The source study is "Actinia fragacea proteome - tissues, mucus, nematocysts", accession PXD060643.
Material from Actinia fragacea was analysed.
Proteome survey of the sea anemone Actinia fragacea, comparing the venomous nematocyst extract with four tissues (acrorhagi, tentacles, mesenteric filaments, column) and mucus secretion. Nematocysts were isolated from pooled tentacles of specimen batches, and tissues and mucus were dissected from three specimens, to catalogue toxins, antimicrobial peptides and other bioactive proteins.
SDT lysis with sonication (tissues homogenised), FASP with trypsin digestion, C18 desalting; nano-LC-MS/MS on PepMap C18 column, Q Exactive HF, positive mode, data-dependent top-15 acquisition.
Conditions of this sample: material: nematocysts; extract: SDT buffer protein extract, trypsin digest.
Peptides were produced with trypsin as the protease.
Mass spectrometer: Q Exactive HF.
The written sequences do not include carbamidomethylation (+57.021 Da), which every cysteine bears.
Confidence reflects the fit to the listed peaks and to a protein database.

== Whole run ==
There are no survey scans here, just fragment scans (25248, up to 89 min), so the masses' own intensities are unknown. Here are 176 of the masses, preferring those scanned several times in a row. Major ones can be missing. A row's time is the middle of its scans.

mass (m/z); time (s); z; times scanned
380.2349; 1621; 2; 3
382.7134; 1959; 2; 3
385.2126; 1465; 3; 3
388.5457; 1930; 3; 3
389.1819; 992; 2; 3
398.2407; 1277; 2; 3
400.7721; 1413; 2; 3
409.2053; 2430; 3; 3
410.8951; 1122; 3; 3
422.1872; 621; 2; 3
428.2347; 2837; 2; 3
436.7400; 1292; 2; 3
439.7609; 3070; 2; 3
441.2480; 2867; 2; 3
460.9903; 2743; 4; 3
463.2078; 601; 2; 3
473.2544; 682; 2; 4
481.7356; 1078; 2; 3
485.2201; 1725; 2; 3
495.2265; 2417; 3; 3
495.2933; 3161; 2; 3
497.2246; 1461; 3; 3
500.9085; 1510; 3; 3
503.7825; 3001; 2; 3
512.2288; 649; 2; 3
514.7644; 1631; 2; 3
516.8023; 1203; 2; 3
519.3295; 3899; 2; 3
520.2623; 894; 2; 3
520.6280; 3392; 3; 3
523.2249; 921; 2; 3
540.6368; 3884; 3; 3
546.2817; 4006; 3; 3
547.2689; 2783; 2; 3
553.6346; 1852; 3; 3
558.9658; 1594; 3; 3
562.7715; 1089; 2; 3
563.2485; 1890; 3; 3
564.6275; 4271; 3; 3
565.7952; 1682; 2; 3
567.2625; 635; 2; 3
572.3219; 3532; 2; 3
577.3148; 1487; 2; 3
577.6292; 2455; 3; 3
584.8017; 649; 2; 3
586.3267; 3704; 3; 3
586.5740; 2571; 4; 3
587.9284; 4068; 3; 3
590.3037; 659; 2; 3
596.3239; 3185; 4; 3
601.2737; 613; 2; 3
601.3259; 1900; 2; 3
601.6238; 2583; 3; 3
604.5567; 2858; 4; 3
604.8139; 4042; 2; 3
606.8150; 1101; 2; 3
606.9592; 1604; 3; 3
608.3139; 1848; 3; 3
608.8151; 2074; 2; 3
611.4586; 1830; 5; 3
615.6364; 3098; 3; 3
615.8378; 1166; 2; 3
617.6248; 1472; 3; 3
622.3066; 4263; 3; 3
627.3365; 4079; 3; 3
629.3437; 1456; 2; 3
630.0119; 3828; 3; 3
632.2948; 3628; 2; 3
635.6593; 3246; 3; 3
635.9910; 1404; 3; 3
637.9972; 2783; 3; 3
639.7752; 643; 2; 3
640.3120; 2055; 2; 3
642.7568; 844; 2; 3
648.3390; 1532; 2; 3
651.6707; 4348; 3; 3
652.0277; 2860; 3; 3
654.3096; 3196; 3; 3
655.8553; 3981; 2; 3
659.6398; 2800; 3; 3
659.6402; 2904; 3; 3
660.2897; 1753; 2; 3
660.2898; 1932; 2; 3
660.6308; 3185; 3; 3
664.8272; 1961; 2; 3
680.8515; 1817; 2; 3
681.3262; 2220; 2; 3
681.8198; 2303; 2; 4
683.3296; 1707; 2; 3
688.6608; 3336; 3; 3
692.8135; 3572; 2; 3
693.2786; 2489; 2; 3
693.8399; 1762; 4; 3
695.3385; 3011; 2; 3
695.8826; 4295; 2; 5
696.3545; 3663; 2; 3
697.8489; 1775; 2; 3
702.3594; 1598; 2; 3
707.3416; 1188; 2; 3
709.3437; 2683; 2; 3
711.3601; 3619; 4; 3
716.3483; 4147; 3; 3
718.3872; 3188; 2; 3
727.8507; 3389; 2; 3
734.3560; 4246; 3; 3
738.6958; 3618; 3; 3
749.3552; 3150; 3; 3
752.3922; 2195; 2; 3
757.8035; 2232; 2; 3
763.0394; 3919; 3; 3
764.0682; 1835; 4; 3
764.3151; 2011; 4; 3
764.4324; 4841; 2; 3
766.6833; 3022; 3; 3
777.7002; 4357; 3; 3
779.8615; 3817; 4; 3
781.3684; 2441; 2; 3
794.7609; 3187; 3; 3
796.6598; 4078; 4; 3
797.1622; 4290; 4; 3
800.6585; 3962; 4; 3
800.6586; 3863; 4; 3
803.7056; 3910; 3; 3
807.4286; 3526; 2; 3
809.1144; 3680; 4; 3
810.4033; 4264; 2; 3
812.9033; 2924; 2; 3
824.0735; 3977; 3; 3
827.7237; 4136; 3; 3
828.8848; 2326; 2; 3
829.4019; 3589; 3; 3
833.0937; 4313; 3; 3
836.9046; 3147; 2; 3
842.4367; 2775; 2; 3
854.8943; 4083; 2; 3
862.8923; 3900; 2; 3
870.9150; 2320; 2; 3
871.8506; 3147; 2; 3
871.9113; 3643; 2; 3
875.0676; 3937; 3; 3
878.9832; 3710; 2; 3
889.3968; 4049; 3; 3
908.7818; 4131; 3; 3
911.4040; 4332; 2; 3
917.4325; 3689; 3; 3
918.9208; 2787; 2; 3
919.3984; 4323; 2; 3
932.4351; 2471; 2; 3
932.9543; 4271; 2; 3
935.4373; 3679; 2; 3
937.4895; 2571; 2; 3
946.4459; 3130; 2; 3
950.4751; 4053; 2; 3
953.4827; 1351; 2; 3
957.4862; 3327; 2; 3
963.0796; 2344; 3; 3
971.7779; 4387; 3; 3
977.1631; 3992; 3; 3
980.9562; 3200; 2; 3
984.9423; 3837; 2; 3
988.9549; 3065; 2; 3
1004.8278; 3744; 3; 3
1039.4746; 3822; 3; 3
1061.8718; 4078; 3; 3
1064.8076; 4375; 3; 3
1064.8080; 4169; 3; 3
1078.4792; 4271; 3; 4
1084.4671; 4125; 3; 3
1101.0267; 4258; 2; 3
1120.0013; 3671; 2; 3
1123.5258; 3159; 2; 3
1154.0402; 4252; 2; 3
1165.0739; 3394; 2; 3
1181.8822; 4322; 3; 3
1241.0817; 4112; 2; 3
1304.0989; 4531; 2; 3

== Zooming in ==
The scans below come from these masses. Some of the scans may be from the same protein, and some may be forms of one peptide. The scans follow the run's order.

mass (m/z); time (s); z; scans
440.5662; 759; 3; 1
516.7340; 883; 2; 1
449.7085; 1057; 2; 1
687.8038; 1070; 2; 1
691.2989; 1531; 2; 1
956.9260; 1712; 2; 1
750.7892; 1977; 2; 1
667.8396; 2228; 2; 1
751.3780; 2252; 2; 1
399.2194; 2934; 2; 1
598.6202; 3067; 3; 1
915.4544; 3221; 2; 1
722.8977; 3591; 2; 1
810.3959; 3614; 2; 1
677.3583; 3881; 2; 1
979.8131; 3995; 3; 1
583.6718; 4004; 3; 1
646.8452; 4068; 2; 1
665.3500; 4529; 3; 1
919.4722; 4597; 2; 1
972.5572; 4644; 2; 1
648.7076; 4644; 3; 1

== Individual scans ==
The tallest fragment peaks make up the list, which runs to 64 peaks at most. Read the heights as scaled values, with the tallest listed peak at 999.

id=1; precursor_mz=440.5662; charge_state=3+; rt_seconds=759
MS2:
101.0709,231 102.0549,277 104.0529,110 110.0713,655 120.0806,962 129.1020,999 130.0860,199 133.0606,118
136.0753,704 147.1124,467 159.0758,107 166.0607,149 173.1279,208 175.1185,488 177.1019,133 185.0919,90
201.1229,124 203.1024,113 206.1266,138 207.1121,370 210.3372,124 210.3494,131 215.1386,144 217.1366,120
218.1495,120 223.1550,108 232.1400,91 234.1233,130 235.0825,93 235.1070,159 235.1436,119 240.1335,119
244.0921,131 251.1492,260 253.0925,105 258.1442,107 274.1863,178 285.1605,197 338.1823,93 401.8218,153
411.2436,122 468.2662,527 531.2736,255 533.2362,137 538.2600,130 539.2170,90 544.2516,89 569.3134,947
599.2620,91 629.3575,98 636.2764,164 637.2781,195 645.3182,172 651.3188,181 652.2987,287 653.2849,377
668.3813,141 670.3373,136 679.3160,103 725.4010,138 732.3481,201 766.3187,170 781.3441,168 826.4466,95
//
Match: LHDQTGVTGHVR [0.99]
Protein: Coatomer subunit beta (LOC116298079, A0A6P8IBR2, Actinia tenebrosa)
Marked peaks:
mz,ion
175.1185,y1
274.1863,y2
411.2436,y3
206.1266,y3 2+
468.2662,y4
569.3134,y5
285.1605,y5 2+
668.3813,y6
725.4010,y7
826.4466,y8
251.1492,b2
652.2987,b6
223.1550,a2
338.1823,a3
240.1335,int(TGV-H2O)
258.1442,int(TGV)
101.0709,Q immonium
110.0713,H immonium

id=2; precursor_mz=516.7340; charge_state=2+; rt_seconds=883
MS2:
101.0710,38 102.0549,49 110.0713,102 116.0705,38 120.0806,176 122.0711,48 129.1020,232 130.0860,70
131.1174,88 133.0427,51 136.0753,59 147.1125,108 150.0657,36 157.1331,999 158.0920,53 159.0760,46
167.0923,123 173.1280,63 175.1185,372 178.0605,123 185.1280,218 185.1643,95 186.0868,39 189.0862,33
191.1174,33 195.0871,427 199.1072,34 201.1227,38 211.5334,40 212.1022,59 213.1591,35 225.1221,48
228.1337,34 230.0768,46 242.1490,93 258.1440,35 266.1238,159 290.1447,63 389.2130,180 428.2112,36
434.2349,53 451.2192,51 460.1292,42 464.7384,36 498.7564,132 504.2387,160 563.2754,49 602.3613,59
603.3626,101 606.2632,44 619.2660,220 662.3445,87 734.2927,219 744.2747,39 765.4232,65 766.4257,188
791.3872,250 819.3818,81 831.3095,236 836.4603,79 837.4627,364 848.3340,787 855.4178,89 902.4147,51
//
Match: AINDDDVDR [0.99]
Protein: Coatomer subunit beta (LOC116298079, A0A6P8IBR2, Actinia tenebrosa)
Marked peaks:
mz,ion
175.1185,y1
290.1447,y2
389.2130,y3
504.2387,y4
619.2660,y5
734.2927,y6
848.3340,y7
185.1280,b2
158.0920,y1-NH3
831.3095,y7-NH3
157.1331,a2
228.1337,int(IN)
230.0768,int(ND)
460.1292,int(NDDD)

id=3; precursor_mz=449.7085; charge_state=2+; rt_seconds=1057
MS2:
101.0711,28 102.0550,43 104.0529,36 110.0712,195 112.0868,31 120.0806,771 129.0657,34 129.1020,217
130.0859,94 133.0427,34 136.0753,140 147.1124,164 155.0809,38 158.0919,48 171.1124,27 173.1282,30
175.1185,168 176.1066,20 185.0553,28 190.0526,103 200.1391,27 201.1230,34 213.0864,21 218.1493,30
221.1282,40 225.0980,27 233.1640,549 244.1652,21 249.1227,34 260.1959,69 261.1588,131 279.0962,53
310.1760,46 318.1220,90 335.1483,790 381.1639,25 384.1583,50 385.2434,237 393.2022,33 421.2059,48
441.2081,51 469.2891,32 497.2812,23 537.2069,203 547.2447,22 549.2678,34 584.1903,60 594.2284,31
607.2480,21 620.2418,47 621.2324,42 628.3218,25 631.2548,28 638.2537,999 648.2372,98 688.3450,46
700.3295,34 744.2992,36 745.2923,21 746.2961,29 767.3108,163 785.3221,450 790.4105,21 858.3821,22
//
Match: IFTSDCR [0.90]
Protein: Coatomer subunit beta (LOC116298079, A0A6P8IBR2, Actinia tenebrosa)
Marked peaks:
mz,ion
175.1185,y1
335.1483,y2
537.2069,y4
638.2537,y5
785.3221,y6
261.1588,b2
158.0919,y1-NH3
318.1220,y2-NH3
620.2418,y5-H2O
621.2324,y5-NH3
767.3108,y6-H2O
384.1583,y6-H2O 2+
233.1640,a2
221.1282,int(FT-CO)
249.1227,int(FT)
112.0868,R-NH3 immonium
120.0806,F immonium
133.0427,C(cam) immonium

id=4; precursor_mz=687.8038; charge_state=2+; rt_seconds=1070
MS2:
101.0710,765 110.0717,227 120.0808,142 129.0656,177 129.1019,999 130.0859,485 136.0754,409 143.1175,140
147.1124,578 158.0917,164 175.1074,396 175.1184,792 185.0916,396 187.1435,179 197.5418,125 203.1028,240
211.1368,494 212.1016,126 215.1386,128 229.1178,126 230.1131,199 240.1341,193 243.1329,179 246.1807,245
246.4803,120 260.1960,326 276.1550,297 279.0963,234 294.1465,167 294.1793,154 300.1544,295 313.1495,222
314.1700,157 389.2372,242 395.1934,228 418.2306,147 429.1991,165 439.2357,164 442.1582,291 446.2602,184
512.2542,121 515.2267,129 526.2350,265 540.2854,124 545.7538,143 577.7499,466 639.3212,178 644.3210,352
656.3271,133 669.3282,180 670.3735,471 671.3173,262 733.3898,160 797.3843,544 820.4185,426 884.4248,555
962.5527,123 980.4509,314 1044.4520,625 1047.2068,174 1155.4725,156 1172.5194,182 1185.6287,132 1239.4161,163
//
Match: TTQCSGTIMTM[Oxidation]K [0.98]
Protein: EGF and laminin G domain-containing protein-like (LOC116295432, A0A6P8HRT5, Actinia tenebrosa)
Marked peaks:
mz,ion
147.1124,y1
294.1465,y2
395.1934,y3
526.2350,y4
639.3212,y5
797.3843,y7
884.4248,y8
1044.4520,y9
1172.5194,y10
203.1028,b2
129.1019,y1-H2O
130.0859,y1-NH3
733.3898,y7-CH4SO
820.4185,y8-CH4SO
980.4509,y9-CH4SO
1155.4725,y10-NH3
577.7499,y10-H2O 2+
185.0916,b2-H2O
313.1495,b3-H2O
175.1074,a2
101.0710,Q immonium

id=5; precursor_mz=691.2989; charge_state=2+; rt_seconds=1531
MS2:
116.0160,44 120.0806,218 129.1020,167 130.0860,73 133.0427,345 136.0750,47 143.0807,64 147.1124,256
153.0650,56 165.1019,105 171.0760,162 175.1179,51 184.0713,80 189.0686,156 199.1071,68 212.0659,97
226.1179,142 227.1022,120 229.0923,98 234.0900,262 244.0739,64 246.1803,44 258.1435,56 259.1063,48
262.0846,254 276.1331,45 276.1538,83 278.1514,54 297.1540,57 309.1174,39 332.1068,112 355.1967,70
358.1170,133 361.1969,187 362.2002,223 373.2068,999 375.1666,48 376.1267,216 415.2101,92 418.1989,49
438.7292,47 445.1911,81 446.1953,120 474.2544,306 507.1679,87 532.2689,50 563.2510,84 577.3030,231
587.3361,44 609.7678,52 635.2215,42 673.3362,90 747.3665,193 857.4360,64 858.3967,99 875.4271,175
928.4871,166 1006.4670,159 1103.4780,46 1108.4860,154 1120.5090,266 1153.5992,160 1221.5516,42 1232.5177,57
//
Match: CTNMQCLTPEK [0.99]
Protein: Coatomer subunit beta (LOC116298079, A0A6P8IBR2, Actinia tenebrosa)
Marked peaks:
mz,ion
147.1124,y1
276.1538,y2
373.2068,y3
474.2544,y4
587.3361,y5
747.3665,y6
875.4271,y7
1006.4670,y8
1120.5090,y9
1221.5516,y10
262.0846,b2
376.1267,b3
507.1679,b4
635.2215,b5
129.1020,y1-H2O
130.0860,y1-NH3
258.1435,y2-H2O
355.1967,y3-H2O
858.3967,y7-NH3
1103.4780,y9-NH3
244.0739,b2-H2O
358.1170,b3-H2O
133.0427,a1
234.0900,a2
199.1071,int(TP)
227.1022,int(PE)
375.1666,int(CLT)

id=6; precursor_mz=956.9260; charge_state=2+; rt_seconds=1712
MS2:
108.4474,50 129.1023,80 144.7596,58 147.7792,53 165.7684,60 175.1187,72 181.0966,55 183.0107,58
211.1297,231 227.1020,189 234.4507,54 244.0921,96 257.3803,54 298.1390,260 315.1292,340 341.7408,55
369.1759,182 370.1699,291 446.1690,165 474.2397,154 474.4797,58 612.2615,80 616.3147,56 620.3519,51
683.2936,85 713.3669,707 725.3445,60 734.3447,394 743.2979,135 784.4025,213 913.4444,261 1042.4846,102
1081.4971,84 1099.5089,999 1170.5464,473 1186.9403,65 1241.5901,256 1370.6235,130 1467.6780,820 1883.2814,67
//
Match: no reliable match

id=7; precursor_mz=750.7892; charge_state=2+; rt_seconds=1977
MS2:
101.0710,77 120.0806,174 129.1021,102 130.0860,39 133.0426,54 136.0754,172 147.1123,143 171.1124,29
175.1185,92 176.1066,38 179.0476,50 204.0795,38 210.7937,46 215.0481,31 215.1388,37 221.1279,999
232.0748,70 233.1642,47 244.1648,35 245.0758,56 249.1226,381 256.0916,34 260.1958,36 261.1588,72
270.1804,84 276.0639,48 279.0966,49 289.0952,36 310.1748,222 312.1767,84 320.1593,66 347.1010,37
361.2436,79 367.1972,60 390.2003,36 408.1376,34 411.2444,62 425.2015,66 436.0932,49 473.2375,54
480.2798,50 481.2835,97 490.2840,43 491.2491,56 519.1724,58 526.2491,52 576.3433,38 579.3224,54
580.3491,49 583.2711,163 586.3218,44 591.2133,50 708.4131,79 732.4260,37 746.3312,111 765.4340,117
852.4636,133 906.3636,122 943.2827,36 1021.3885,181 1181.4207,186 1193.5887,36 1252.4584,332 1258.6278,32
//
Match: TFACDCYGTDYK [0.99]
Protein: EGF and laminin G domain-containing protein-like (LOC116295432, A0A6P8HRT5, Actinia tenebrosa)
Marked peaks:
mz,ion
147.1123,y1
310.1748,y2
425.2015,y3
526.2491,y4
583.2711,y5
746.3312,y6
906.3636,y7
1021.3885,y8
1181.4207,y9
591.2133,y9 2+
1252.4584,y10
249.1226,b2
320.1593,b3
129.1021,y1-H2O
130.0860,y1-NH3
221.1279,a2
204.0795,int(AC-CO)
232.0748,int(AC)
276.0639,int(CD)
279.0966,int(DY)
347.1010,int(ACD)
436.0932,int(CDC)
120.0806,F immonium
133.0426,C(cam) immonium
136.0754,Y immonium

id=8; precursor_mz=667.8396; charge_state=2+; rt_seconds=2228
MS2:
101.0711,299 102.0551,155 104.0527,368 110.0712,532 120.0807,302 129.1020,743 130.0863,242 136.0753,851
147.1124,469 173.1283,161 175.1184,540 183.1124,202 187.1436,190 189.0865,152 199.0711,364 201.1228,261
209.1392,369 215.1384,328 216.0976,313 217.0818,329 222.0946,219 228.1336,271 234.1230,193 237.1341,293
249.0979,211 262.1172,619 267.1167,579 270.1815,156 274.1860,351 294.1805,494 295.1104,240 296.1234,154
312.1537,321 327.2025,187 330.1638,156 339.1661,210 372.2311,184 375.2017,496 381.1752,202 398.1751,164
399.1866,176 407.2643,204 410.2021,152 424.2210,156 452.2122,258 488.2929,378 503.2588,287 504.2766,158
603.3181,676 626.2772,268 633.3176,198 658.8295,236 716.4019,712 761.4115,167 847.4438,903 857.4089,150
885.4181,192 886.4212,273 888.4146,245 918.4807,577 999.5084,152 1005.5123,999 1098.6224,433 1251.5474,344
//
Match: ESLSAMLDANKR [0.99]
Protein: Coatomer subunit beta (LOC116298079, A0A6P8IBR2, Actinia tenebrosa)
Marked peaks:
mz,ion
175.1184,y1
488.2929,y4
603.3181,y5
716.4019,y6
847.4438,y7
424.2210,y7 2+
918.4807,y8
1005.5123,y9
503.2588,y9 2+
217.0818,b2
330.1638,b3
199.0711,b2-H2O
312.1537,b3-H2O
399.1866,b4-H2O
102.0551,a1
189.0865,a2
658.8295,precursor-H2O 2+
104.0527,M immonium

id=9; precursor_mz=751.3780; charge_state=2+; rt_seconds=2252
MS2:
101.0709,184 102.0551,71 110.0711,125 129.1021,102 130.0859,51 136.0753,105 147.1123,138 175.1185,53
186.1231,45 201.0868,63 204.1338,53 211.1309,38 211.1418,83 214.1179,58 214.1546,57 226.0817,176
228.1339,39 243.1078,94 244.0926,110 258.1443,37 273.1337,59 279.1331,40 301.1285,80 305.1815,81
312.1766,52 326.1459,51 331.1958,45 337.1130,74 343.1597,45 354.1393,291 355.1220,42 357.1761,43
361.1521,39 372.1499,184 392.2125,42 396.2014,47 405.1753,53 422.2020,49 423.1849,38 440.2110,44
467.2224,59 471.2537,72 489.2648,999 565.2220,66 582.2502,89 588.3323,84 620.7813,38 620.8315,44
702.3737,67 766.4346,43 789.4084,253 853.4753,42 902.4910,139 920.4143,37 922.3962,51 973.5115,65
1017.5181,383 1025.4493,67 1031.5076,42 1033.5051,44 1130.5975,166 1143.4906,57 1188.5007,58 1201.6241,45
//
Match: ENQIDLSNVPSTGK [0.99]
Protein: Dihydrolipoamide acetyltransferase component of pyruvate dehydrogenase complex (LOC116303664, A0A6P8IQC1, Actinia tenebrosa)
Marked peaks:
mz,ion
147.1123,y1
204.1338,y2
305.1815,y3
392.2125,y4
489.2648,y5
588.3323,y6
702.3737,y7
789.4084,y8
902.4910,y9
1017.5181,y10
1130.5975,y11
244.0926,b2
372.1499,b3
129.1021,y1-H2O
130.0859,y1-NH3
186.1231,y2-H2O
471.2537,y5-H2O
620.8315,y12-H2O 2+
226.0817,b2-H2O
354.1393,b3-H2O
355.1220,b3-NH3
467.2224,b4-H2O
582.2502,b5-H2O
102.0551,a1
214.1179,int(NV)
243.1078,int(NQ)
343.1597,int(PSTG)
357.1761,int(QID)
101.0709,Q immonium

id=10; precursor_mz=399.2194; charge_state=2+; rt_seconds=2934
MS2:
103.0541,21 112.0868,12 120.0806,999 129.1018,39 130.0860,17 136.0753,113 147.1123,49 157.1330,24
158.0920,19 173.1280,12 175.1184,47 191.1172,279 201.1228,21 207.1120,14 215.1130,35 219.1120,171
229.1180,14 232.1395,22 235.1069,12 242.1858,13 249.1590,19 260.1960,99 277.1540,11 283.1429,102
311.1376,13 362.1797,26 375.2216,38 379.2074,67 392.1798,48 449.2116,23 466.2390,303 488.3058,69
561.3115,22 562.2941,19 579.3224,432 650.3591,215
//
Match: FALSFGR [0.99]
Protein: EGF and laminin G domain-containing protein-like (LOC116295432, A0A6P8HRT5, Actinia tenebrosa)
Marked peaks:
mz,ion
175.1184,y1
232.1395,y2
379.2074,y3
466.2390,y4
579.3224,y5
650.3591,y6
219.1120,b2
158.0920,y1-NH3
215.1130,y2-NH3
362.1797,y3-NH3
449.2116,y4-NH3
561.3115,y5-H2O
562.2941,y5-NH3
191.1172,a2
173.1280,int(LS-CO)
201.1228,int(LS)
207.1120,int(SF-CO)
235.1069,int(SF)
112.0868,R-NH3 immonium
120.0806,F immonium

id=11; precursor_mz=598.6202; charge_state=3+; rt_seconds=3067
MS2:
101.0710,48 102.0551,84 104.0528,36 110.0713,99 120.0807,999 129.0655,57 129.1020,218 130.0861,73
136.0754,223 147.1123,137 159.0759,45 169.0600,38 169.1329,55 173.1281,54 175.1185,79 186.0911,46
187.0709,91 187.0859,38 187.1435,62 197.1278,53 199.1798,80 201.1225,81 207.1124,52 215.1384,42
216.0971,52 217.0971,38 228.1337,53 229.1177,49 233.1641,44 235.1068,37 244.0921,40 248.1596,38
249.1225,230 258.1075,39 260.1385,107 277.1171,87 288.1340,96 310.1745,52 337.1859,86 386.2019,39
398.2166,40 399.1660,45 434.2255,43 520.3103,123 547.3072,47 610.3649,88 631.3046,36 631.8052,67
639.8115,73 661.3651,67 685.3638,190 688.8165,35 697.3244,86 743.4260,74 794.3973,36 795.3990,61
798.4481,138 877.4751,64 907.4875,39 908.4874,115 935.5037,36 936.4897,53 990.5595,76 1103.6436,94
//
Match: EGTLDGDNGHISLYFR [0.90]
Protein: EGF and laminin G domain-containing protein-like (LOC116295432, A0A6P8HRT5, Actinia tenebrosa)
Marked peaks:
mz,ion
175.1185,y1
685.3638,y5
798.4481,y6
935.5037,y7
639.8115,y11 2+
697.3244,y12 2+
187.0709,b2
631.3046,y11-NH3 2+
688.8165,y12-NH3 2+
169.0600,b2-H2O
102.0551,a1
159.0759,a2
173.1281,int(IS-CO)
187.1435,int(TL-CO)
197.1278,int(TL-H2O)
201.1225,int(IS)
215.1384,int(TL)
229.1177,int(LD)
110.0713,H immonium
120.0807,F immonium
136.0754,Y immonium

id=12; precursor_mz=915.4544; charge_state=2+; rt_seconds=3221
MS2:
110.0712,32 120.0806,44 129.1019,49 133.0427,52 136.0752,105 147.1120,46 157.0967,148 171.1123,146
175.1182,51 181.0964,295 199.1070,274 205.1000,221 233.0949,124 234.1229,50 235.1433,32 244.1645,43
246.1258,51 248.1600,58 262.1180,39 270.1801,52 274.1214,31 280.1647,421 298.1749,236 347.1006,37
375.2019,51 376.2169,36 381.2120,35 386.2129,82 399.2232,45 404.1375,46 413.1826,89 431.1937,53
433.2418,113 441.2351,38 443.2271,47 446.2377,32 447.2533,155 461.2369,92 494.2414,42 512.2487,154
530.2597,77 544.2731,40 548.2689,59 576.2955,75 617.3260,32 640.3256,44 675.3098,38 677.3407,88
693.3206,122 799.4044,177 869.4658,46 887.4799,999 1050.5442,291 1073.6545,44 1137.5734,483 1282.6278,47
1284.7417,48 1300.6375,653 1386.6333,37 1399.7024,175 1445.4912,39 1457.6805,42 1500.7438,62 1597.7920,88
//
Match: TMPTVYSYPLTEAQTK [0.99]
Protein: Hemicentin-1-like (LOC116305919, A0A6P8IWL0, Actinia tenebrosa)
Marked peaks:
mz,ion
147.1120,y1
248.1600,y2
376.2169,y3
447.2533,y4
576.2955,y5
677.3407,y6
887.4799,y8
1050.5442,y9
1137.5734,y10
1300.6375,y11
1399.7024,y12
1500.7438,y13
1597.7920,y14
799.4044,y14 2+
233.0949,b2
431.1937,b4
530.2597,b5
693.3206,b6
129.1019,y1-H2O
869.4658,y8-H2O
1282.6278,y11-H2O
413.1826,b4-H2O
512.2487,b5-H2O
675.3098,b6-H2O
205.1000,a2
171.1123,int(PT-CO)
181.0964,int(PT-H2O)
199.1070,int(PT)
280.1647,int(PTV-H2O)
298.1749,int(PTV)
441.2351,int(PLTE)
461.2369,int(PTVY)
548.2689,int(PTVYS)
640.3256,int(PLTEAQ)
136.0752,Y immonium

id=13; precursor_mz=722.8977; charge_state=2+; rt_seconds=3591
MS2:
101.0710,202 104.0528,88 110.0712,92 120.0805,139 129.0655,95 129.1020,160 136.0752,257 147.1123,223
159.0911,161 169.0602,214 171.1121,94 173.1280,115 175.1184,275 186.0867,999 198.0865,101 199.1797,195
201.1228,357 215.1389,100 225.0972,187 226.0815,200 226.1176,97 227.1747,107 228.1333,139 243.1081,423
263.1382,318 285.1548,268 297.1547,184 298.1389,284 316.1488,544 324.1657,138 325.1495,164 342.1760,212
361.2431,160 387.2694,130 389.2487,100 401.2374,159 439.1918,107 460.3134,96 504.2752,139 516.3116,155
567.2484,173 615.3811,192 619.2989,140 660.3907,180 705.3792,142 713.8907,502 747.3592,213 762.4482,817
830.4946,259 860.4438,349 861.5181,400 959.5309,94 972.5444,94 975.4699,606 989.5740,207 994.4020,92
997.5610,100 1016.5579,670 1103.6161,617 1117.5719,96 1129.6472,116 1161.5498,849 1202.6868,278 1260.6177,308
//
Match: LSDIGEGIAEVTLK [0.99]
Protein: Dihydrolipoamide acetyltransferase component of pyruvate dehydrogenase complex (LOC116303664, A0A6P8IQC1, Actinia tenebrosa)
Marked peaks:
mz,ion
147.1123,y1
361.2431,y3
460.3134,y4
660.3907,y6
830.4946,y8
959.5309,y9
1016.5579,y10
1129.6472,y11
201.1228,b2
316.1488,b3
129.1020,y1-H2O
298.1389,b3-H2O
173.1280,a2
713.8907,precursor-H2O 2+
Probably co-isolated: QNVNQVFVEIVR (2+, m/z 722.90): y1 175.1184, b2 243.1081, b3 342.1760, y3 387.2694, y4 516.3116, y5 615.3811, y6 762.4482, y7 861.5181, y8 989.5740, y9 1103.6161, y10 1202.6868

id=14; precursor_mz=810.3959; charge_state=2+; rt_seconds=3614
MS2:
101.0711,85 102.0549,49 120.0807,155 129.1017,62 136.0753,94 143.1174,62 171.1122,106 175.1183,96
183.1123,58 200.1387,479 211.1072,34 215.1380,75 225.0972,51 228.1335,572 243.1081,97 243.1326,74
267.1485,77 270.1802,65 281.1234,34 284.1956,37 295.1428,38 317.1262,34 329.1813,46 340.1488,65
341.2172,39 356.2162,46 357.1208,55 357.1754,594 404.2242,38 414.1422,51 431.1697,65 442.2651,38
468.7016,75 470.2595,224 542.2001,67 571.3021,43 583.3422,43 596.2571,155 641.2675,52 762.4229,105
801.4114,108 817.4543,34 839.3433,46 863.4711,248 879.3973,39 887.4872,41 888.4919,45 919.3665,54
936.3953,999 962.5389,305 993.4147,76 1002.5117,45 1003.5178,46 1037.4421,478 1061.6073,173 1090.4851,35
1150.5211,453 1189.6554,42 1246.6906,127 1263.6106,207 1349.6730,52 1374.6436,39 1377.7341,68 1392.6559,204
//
Match: unassigned

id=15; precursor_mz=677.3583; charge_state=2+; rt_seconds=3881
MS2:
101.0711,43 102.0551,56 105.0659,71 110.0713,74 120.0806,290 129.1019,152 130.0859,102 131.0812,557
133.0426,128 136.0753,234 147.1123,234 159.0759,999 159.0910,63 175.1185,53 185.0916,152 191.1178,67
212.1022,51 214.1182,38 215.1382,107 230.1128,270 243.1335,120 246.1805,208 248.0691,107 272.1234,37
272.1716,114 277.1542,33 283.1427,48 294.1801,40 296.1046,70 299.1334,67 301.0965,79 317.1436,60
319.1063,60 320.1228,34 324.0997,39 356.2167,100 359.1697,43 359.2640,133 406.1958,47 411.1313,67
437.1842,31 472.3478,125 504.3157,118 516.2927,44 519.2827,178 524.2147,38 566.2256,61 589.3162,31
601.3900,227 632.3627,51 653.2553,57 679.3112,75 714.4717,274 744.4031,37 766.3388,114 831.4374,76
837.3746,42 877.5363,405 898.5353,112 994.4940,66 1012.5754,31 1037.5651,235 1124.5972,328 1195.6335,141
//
Match: SAASCYIELIVK [0.99]
Protein: Coatomer subunit beta (LOC116298079, A0A6P8IBR2, Actinia tenebrosa)
Marked peaks:
mz,ion
147.1123,y1
246.1805,y2
359.2640,y3
472.3478,y4
601.3900,y5
714.4717,y6
877.5363,y7
1037.5651,y8
519.2827,y8 2+
1124.5972,y9
1195.6335,y10
159.0759,b2
230.1128,b3
317.1436,b4
129.1019,y1-H2O
130.0859,y1-NH3
589.3162,y10-H2O 2+
212.1022,b3-H2O
299.1334,b4-H2O
131.0812,a2
215.1382,int(IE-CO)
243.1335,int(IE)
248.0691,int(SC)
277.1542,int(YI)
296.1046,int(CY-CO)
301.0965,int(ASC-H2O)
319.1063,int(ASC)
324.0997,int(CY)
356.2167,int(IEL)
406.1958,int(YIE)
411.1313,int(SCY)
437.1842,int(CYI)
524.2147,int(SCYI)
566.2256,int(CYIE)
102.0551,E immonium
133.0426,C(cam) immonium
136.0753,Y immonium

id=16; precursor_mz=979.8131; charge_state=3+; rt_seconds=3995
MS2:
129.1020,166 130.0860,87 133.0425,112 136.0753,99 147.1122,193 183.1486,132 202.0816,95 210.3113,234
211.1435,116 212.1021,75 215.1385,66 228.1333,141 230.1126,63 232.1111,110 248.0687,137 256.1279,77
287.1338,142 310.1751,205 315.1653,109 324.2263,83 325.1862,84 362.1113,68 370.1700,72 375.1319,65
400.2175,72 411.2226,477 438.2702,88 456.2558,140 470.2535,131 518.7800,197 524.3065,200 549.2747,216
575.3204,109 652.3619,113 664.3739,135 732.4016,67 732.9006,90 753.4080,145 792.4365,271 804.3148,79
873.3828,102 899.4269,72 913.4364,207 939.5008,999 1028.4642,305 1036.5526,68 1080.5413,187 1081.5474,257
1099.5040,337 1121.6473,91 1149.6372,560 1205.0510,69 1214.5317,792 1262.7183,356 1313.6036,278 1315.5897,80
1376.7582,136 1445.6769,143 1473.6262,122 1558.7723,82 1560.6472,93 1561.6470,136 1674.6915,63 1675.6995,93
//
Match: AASLALHQFPILNSCVDADCTQITYK isolated at M+1 [0.99]
Protein: Dihydrolipoamide acetyltransferase component of pyruvate dehydrogenase complex (LOC116303664, A0A6P8IQC1, Actinia tenebrosa)
Marked peaks:
mz,ion
147.1122,y1
310.1751,y2
411.2226,y3
524.3065,y4
652.3619,y5
753.4080,y6
913.4364,y7
1028.4642,y8
1099.5040,y9
1214.5317,y10
1313.6036,y11
1473.6262,y12
1560.6472,y13
1674.6915,y14
230.1126,b3
664.3739,b7
792.4365,b8
939.5008,b9
470.2535,b9 2+
1036.5526,b10
518.7800,b10 2+
1149.6372,b11
575.3204,b11 2+
1262.7183,b12
1376.7582,b13
732.4016,b14 2+
129.1020,y1-H2O
130.0860,y1-NH3
212.1021,b3-H2O
325.1862,b4-H2O
1121.6473,a11
183.1486,int(PI-CO)
202.0816,int(NS)
211.1435,int(PI)
215.1385,int(IT)
228.1333,int(LN)
248.0687,int(SC)
315.1653,int(LNS)
324.2263,int(PIL)
362.1113,int(NSC)
375.1319,int(CVD)
438.2702,int(PILN)
133.0425,C(cam) immonium
136.0753,Y immonium
732.9006,b14 2+ isotope
1561.6470,y13 isotope
1675.6995,y14 isotope

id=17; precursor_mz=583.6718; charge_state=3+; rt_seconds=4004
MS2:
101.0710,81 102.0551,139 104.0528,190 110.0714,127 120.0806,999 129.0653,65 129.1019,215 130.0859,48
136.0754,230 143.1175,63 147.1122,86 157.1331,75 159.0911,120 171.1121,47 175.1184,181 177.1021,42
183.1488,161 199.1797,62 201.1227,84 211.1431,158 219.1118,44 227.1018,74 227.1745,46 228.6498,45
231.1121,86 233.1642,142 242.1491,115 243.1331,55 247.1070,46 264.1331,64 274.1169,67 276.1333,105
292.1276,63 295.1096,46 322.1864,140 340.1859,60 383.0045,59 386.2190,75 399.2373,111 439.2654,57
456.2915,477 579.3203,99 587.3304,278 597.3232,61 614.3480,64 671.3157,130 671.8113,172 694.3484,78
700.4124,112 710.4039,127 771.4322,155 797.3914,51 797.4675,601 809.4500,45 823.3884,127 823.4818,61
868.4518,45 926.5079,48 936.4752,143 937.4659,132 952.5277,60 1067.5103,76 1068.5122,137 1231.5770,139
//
Match: LKEPELLEPLMPAIR [0.98]
Protein: Coatomer subunit beta (LOC116298079, A0A6P8IBR2, Actinia tenebrosa)
Marked peaks:
mz,ion
175.1184,y1
456.2915,y4
228.6498,y4 2+
587.3304,y5
700.4124,y6
797.4675,y7
399.2373,y7 2+
926.5079,y8
597.3232,b5
710.4039,b6
823.4818,b7
952.5277,b8
439.2654,y4-NH3
809.4500,y14-H2O 2+
340.1859,int(PEL)
102.0551,E immonium
104.0528,M immonium

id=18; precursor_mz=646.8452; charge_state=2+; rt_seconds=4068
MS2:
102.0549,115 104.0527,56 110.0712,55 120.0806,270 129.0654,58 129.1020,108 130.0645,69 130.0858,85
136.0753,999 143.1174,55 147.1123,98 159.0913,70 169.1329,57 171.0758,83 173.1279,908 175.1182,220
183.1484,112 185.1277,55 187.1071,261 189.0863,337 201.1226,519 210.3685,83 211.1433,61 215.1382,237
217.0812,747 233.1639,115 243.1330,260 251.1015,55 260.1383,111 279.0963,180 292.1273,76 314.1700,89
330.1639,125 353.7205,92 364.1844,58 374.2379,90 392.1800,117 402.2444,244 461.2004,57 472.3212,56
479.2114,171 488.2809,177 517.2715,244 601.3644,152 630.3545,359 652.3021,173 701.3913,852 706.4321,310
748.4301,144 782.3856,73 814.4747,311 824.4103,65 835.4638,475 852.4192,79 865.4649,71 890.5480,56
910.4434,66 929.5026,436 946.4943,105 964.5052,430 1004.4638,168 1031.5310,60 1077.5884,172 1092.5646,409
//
Match: SLYDIAIDLNR [0.99]
Protein: Dihydrolipoamide acetyltransferase component of pyruvate dehydrogenase complex (LOC116303664, A0A6P8IQC1, Actinia tenebrosa)
Marked peaks:
mz,ion
175.1182,y1
402.2444,y3
517.2715,y4
630.3545,y5
701.3913,y6
814.4747,y7
929.5026,y8
1092.5646,y9
201.1226,b2
364.1844,b3
479.2114,b4
461.2004,b4-H2O
173.1279,a2
185.1277,int(IA)
251.1015,int(YD-CO)
279.0963,int(YD)
392.1800,int(LYD)
136.0753,Y immonium

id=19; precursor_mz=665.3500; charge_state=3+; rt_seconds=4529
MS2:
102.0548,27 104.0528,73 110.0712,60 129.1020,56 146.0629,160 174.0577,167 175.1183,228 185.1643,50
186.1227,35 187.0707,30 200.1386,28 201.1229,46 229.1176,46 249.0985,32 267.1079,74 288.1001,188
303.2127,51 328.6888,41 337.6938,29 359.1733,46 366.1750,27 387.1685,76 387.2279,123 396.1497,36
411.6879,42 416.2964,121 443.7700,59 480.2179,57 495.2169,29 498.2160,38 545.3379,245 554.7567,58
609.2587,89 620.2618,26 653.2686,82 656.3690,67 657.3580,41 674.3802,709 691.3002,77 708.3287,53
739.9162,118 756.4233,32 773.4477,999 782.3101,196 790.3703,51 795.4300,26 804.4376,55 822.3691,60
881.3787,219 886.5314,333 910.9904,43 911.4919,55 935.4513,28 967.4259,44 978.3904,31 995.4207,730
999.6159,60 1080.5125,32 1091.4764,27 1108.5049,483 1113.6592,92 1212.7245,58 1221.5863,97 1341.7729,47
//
Match: [Acetyl]-MNVEHEVNLLVEELKR [0.99]
Protein: Costars family protein v1g158749-like (LOC116299369, A0A6P8I5P4, Actinia tenebrosa)
Marked peaks:
mz,ion
175.1183,y1
303.2127,y2
416.2964,y3
545.3379,y4
674.3802,y5
337.6938,y5 2+
773.4477,y6
387.2279,y6 2+
886.5314,y7
443.7700,y7 2+
999.6159,y8
1113.6592,y9
1212.7245,y10
1341.7729,y11
739.9162,y12 2+
804.4376,y13 2+
910.9904,y15 2+
174.0577,b1
288.1001,b2
387.1685,b3
653.2686,b5
782.3101,b6
881.3787,b7
995.4207,b8
498.2160,b8 2+
1108.5049,b9
554.7567,b9 2+
1221.5863,b10
200.1386,y3-NH3 2+
656.3690,y5-H2O
657.3580,y5-NH3
328.6888,y5-H2O 2+
756.4233,y6-NH3
795.4300,y13-H2O 2+
978.3904,b8-NH3
1091.4764,b9-NH3
146.0629,a1
359.1733,a3
967.4259,a8
1080.5125,a9
201.1229,int(VE-CO)
229.1176,int(VE)
249.0985,int(EH-H2O)
267.1079,int(EH)
366.1750,int(VEH)
396.1497,int(EHE)
480.2179,int(NVEH)
495.2169,int(VEHE)
102.0548,E immonium
104.0528,M immonium
110.0712,H immonium
911.4919,y15 2+ isotope

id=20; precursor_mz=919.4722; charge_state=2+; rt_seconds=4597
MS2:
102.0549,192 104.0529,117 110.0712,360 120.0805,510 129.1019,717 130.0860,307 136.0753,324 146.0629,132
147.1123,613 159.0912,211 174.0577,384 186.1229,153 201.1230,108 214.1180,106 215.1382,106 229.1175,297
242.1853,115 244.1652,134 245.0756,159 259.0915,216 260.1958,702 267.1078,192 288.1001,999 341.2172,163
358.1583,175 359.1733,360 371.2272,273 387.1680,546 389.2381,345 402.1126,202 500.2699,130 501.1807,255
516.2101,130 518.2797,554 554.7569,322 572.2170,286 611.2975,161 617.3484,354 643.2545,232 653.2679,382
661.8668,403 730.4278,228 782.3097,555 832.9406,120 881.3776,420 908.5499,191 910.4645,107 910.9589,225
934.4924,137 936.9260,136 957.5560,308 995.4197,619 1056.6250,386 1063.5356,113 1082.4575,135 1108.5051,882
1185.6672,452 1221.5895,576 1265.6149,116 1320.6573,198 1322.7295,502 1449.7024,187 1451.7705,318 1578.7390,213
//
Relative to scan 19, the neutral mass is about 156.10 Da lighter. Recurring here: scan 19's b3, b5, b6, b7, b8, b9, b9 2+ and b10. Shifted by that mass: scan 19's y2 to 147.1123 (y1 here), y3 to 260.1958 (y2 here), y4 to 389.2381 (y3 here), y5 to 518.2797 (y4 here), y6 to 617.3484 (y5 here).
Match: [Acetyl]-MNVEHEVNLLVEELK [0.99]
Protein: Costars family protein v1g158749-like (LOC116299369, A0A6P8I5P4, Actinia tenebrosa)
Marked peaks:
mz,ion
147.1123,y1
260.1958,y2
389.2381,y3
518.2797,y4
617.3484,y5
730.4278,y6
957.5560,y8
1056.6250,y9
1185.6672,y10
1322.7295,y11
661.8668,y11 2+
1451.7705,y12
832.9406,y14 2+
174.0577,b1
288.1001,b2
387.1680,b3
516.2101,b4
653.2679,b5
782.3097,b6
881.3776,b7
995.4197,b8
1108.5051,b9
554.7569,b9 2+
1221.5895,b10
611.2975,b10 2+
1320.6573,b11
1449.7024,b12
1578.7390,b13
129.1019,y1-H2O
130.0860,y1-NH3
242.1853,y2-H2O
371.2272,y3-H2O
500.2699,y4-H2O
146.0629,a1
359.1733,a3
910.4645,precursor-H2O 2+
910.9589,precursor-NH3 2+
186.1229,int(NV-CO)
201.1230,int(VE-CO)
214.1180,int(NV)
229.1175,int(VE)
259.0915,int(EE)
267.1078,int(EH)
341.2172,int(NLL)
358.1583,int(VEE)
102.0549,E immonium
104.0529,M immonium
110.0712,H immonium

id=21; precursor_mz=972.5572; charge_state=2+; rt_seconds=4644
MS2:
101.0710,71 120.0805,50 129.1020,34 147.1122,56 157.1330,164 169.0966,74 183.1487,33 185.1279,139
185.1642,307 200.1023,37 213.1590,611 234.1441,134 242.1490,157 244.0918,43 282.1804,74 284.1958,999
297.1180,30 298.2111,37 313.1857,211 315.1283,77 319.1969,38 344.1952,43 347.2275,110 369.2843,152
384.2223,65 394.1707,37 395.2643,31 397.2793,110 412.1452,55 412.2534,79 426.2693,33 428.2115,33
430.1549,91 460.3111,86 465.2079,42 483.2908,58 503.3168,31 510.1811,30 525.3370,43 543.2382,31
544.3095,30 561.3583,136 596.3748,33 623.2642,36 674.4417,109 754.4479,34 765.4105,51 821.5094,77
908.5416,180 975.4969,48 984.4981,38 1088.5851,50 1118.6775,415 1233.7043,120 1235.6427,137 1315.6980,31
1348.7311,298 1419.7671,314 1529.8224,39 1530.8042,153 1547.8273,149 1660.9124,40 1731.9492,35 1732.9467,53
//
Match: VIAIQADDPISFLTLLSK [0.99]
Protein: Coatomer subunit beta (LOC116298079, A0A6P8IBR2, Actinia tenebrosa)
Marked peaks:
mz,ion
147.1122,y1
234.1441,y2
347.2275,y3
460.3111,y4
561.3583,y5
674.4417,y6
821.5094,y7
908.5416,y8
1118.6775,y10
1233.7043,y11
1348.7311,y12
1419.7671,y13
1547.8273,y14
1660.9124,y15
1731.9492,y16
213.1590,b2
284.1958,b3
397.2793,b4
525.3370,b5
596.3748,b6
129.1020,y1-H2O
1529.8224,y14-H2O
1530.8042,y14-NH3
765.4105,y14-H2O 2+
185.1642,a2
369.2843,a4
157.1330,int(IA-CO)
185.1279,int(IA)
200.1023,int(QA)
242.1490,int(IQ)
298.2111,int(IAI)
313.1857,int(AIQ)
384.2223,int(AIQA)
426.2693,int(IAIQ)
428.2115,int(IQAD)
430.1549,int(QADD)
101.0710,Q immonium
120.0805,F immonium
1732.9467,y16 isotope
Probably co-isolated: ENAPAIIFIDEIDAIATK (2+, m/z 972.52): b2 244.0918, b3 315.1283, y3 319.1969, y5 503.3168, y9 975.4969, y10 1088.5851, y11 1235.6427

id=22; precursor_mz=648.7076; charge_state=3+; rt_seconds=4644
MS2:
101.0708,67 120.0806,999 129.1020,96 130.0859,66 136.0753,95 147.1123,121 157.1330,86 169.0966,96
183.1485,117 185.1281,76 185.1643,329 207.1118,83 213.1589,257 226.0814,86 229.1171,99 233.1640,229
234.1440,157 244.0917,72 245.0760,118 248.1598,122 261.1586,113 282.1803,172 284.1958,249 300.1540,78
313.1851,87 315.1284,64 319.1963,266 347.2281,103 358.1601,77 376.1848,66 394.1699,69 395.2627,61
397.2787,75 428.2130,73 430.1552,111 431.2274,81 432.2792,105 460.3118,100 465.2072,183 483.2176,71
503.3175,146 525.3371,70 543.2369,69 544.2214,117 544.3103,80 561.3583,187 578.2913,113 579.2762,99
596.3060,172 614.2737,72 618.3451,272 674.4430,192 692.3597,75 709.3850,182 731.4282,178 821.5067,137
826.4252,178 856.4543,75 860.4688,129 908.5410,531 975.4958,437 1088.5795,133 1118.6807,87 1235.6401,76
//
The same neutral mass as scan 21, at another charge and at about the same time. Recurring here: that scan's y2, y3, y4, y5, y6, y7, y8 and y10.
Match: VIAIQADDPISFLTLLSK [0.99]
Protein: Coatomer subunit beta (LOC116298079, A0A6P8IBR2, Actinia tenebrosa)
Marked peaks:
mz,ion
147.1123,y1
234.1440,y2
347.2281,y3
460.3118,y4
561.3583,y5
674.4430,y6
821.5067,y7
908.5410,y8
1118.6807,y10
213.1589,b2
284.1958,b3
397.2787,b4
525.3371,b5
826.4252,b8
129.1020,y1-H2O
130.0859,y1-NH3
185.1643,a2
157.1330,int(IA-CO)
185.1281,int(IA)
233.1640,int(FL-CO)
261.1586,int(FL)
313.1851,int(AIQ)
428.2130,int(IQAD)
430.1552,int(QADD)
101.0708,Q immonium
120.0806,F immonium
Probably co-isolated: ENAPAIIFIDEIDAIATK (3+, m/z 648.68): b2 244.0917, y2 248.1598, b3 315.1284, y3 319.1963, y4 432.2792, b5 483.2176, y5 503.3175, b6 596.3060, y6 618.3451, b7 709.3850, y7 731.4282, b8 856.4543, y8 860.4688, y9 975.4958, y10 1088.5795, y11 1235.6401

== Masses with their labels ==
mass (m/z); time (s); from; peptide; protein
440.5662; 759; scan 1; LHDQTGVTGHVR; Coatomer subunit beta (A0A6P8IBR2)
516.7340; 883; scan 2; AINDDDVDR; Coatomer subunit beta (A0A6P8IBR2)
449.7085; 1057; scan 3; IFTSDCR; Coatomer subunit beta (A0A6P8IBR2)
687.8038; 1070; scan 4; TTQCSGTIMTM[Oxidation]K; EGF and laminin G domain-containing protein-like (A0A6P8HRT5)
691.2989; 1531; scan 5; CTNMQCLTPEK; Coatomer subunit beta (A0A6P8IBR2)
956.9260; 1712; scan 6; not assigned; -
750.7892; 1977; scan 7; TFACDCYGTDYK; EGF and laminin G domain-containing protein-like (A0A6P8HRT5)
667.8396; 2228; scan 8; ESLSAMLDANKR; Coatomer subunit beta (A0A6P8IBR2)
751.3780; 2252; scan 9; ENQIDLSNVPSTGK; Dihydrolipoamide acetyltransferase component of pyruvate dehydrogenase complex (A0A6P8IQC1)
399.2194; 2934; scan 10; FALSFGR; EGF and laminin G domain-containing protein-like (A0A6P8HRT5)
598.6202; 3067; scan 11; EGTLDGDNGHISLYFR; EGF and laminin G domain-containing protein-like (A0A6P8HRT5)
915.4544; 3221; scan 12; TMPTVYSYPLTEAQTK; Hemicentin-1-like (A0A6P8IWL0)
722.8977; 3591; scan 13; LSDIGEGIAEVTLK; Dihydrolipoamide acetyltransferase component of pyruvate dehydrogenase complex (A0A6P8IQC1)
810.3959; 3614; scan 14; not assigned; -
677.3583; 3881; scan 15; SAASCYIELIVK; Coatomer subunit beta (A0A6P8IBR2)
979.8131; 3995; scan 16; AASLALHQFPILNSCVDADCTQITYK isolated at M+1; Dihydrolipoamide acetyltransferase component of pyruvate dehydrogenase complex (A0A6P8IQC1)
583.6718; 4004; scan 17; LKEPELLEPLMPAIR; Coatomer subunit beta (A0A6P8IBR2)
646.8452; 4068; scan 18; SLYDIAIDLNR; Dihydrolipoamide acetyltransferase component of pyruvate dehydrogenase complex (A0A6P8IQC1)
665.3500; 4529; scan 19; [Acetyl]-MNVEHEVNLLVEELKR; Costars family protein v1g158749-like (A0A6P8I5P4)
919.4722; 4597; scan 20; [Acetyl]-MNVEHEVNLLVEELK; Costars family protein v1g158749-like (A0A6P8I5P4)
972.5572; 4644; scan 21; VIAIQADDPISFLTLLSK; Coatomer subunit beta (A0A6P8IBR2)
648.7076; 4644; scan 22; VIAIQADDPISFLTLLSK; Coatomer subunit beta (A0A6P8IBR2)

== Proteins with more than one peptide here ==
- Scans 1, 2, 3, 5, 8, 15, 17, 21 and 22: 8 peptides of Coatomer subunit beta (LOC116298079, A0A6P8IBR2, Actinia tenebrosa). These scans cover residues 128-142, 281-292, 613-621, 639-657, 671-688, 881-891 and 923-934 of its 959 residues.
- Scans 4, 7, 10 and 11: 4 peptides of EGF and laminin G domain-containing protein-like (LOC116295432, A0A6P8HRT5, Actinia tenebrosa). These scans cover residues 88-94, 400-411, 658-673 and 889-900 of its 1158 residues.
- Scans 9, 13, 16 and 18: 4 peptides of Dihydrolipoamide acetyltransferase component of pyruvate dehydrogenase complex (LOC116303664, A0A6P8IQC1, Actinia tenebrosa). These scans cover residues 74-87, 229-242, 359-384 and 411-421 of its 527 residues.
- Scans 19 and 20: 2 peptides of Costars family protein v1g158749-like (LOC116299369, A0A6P8I5P4, Actinia tenebrosa). These scans cover residues 1-16 of its 82 residues.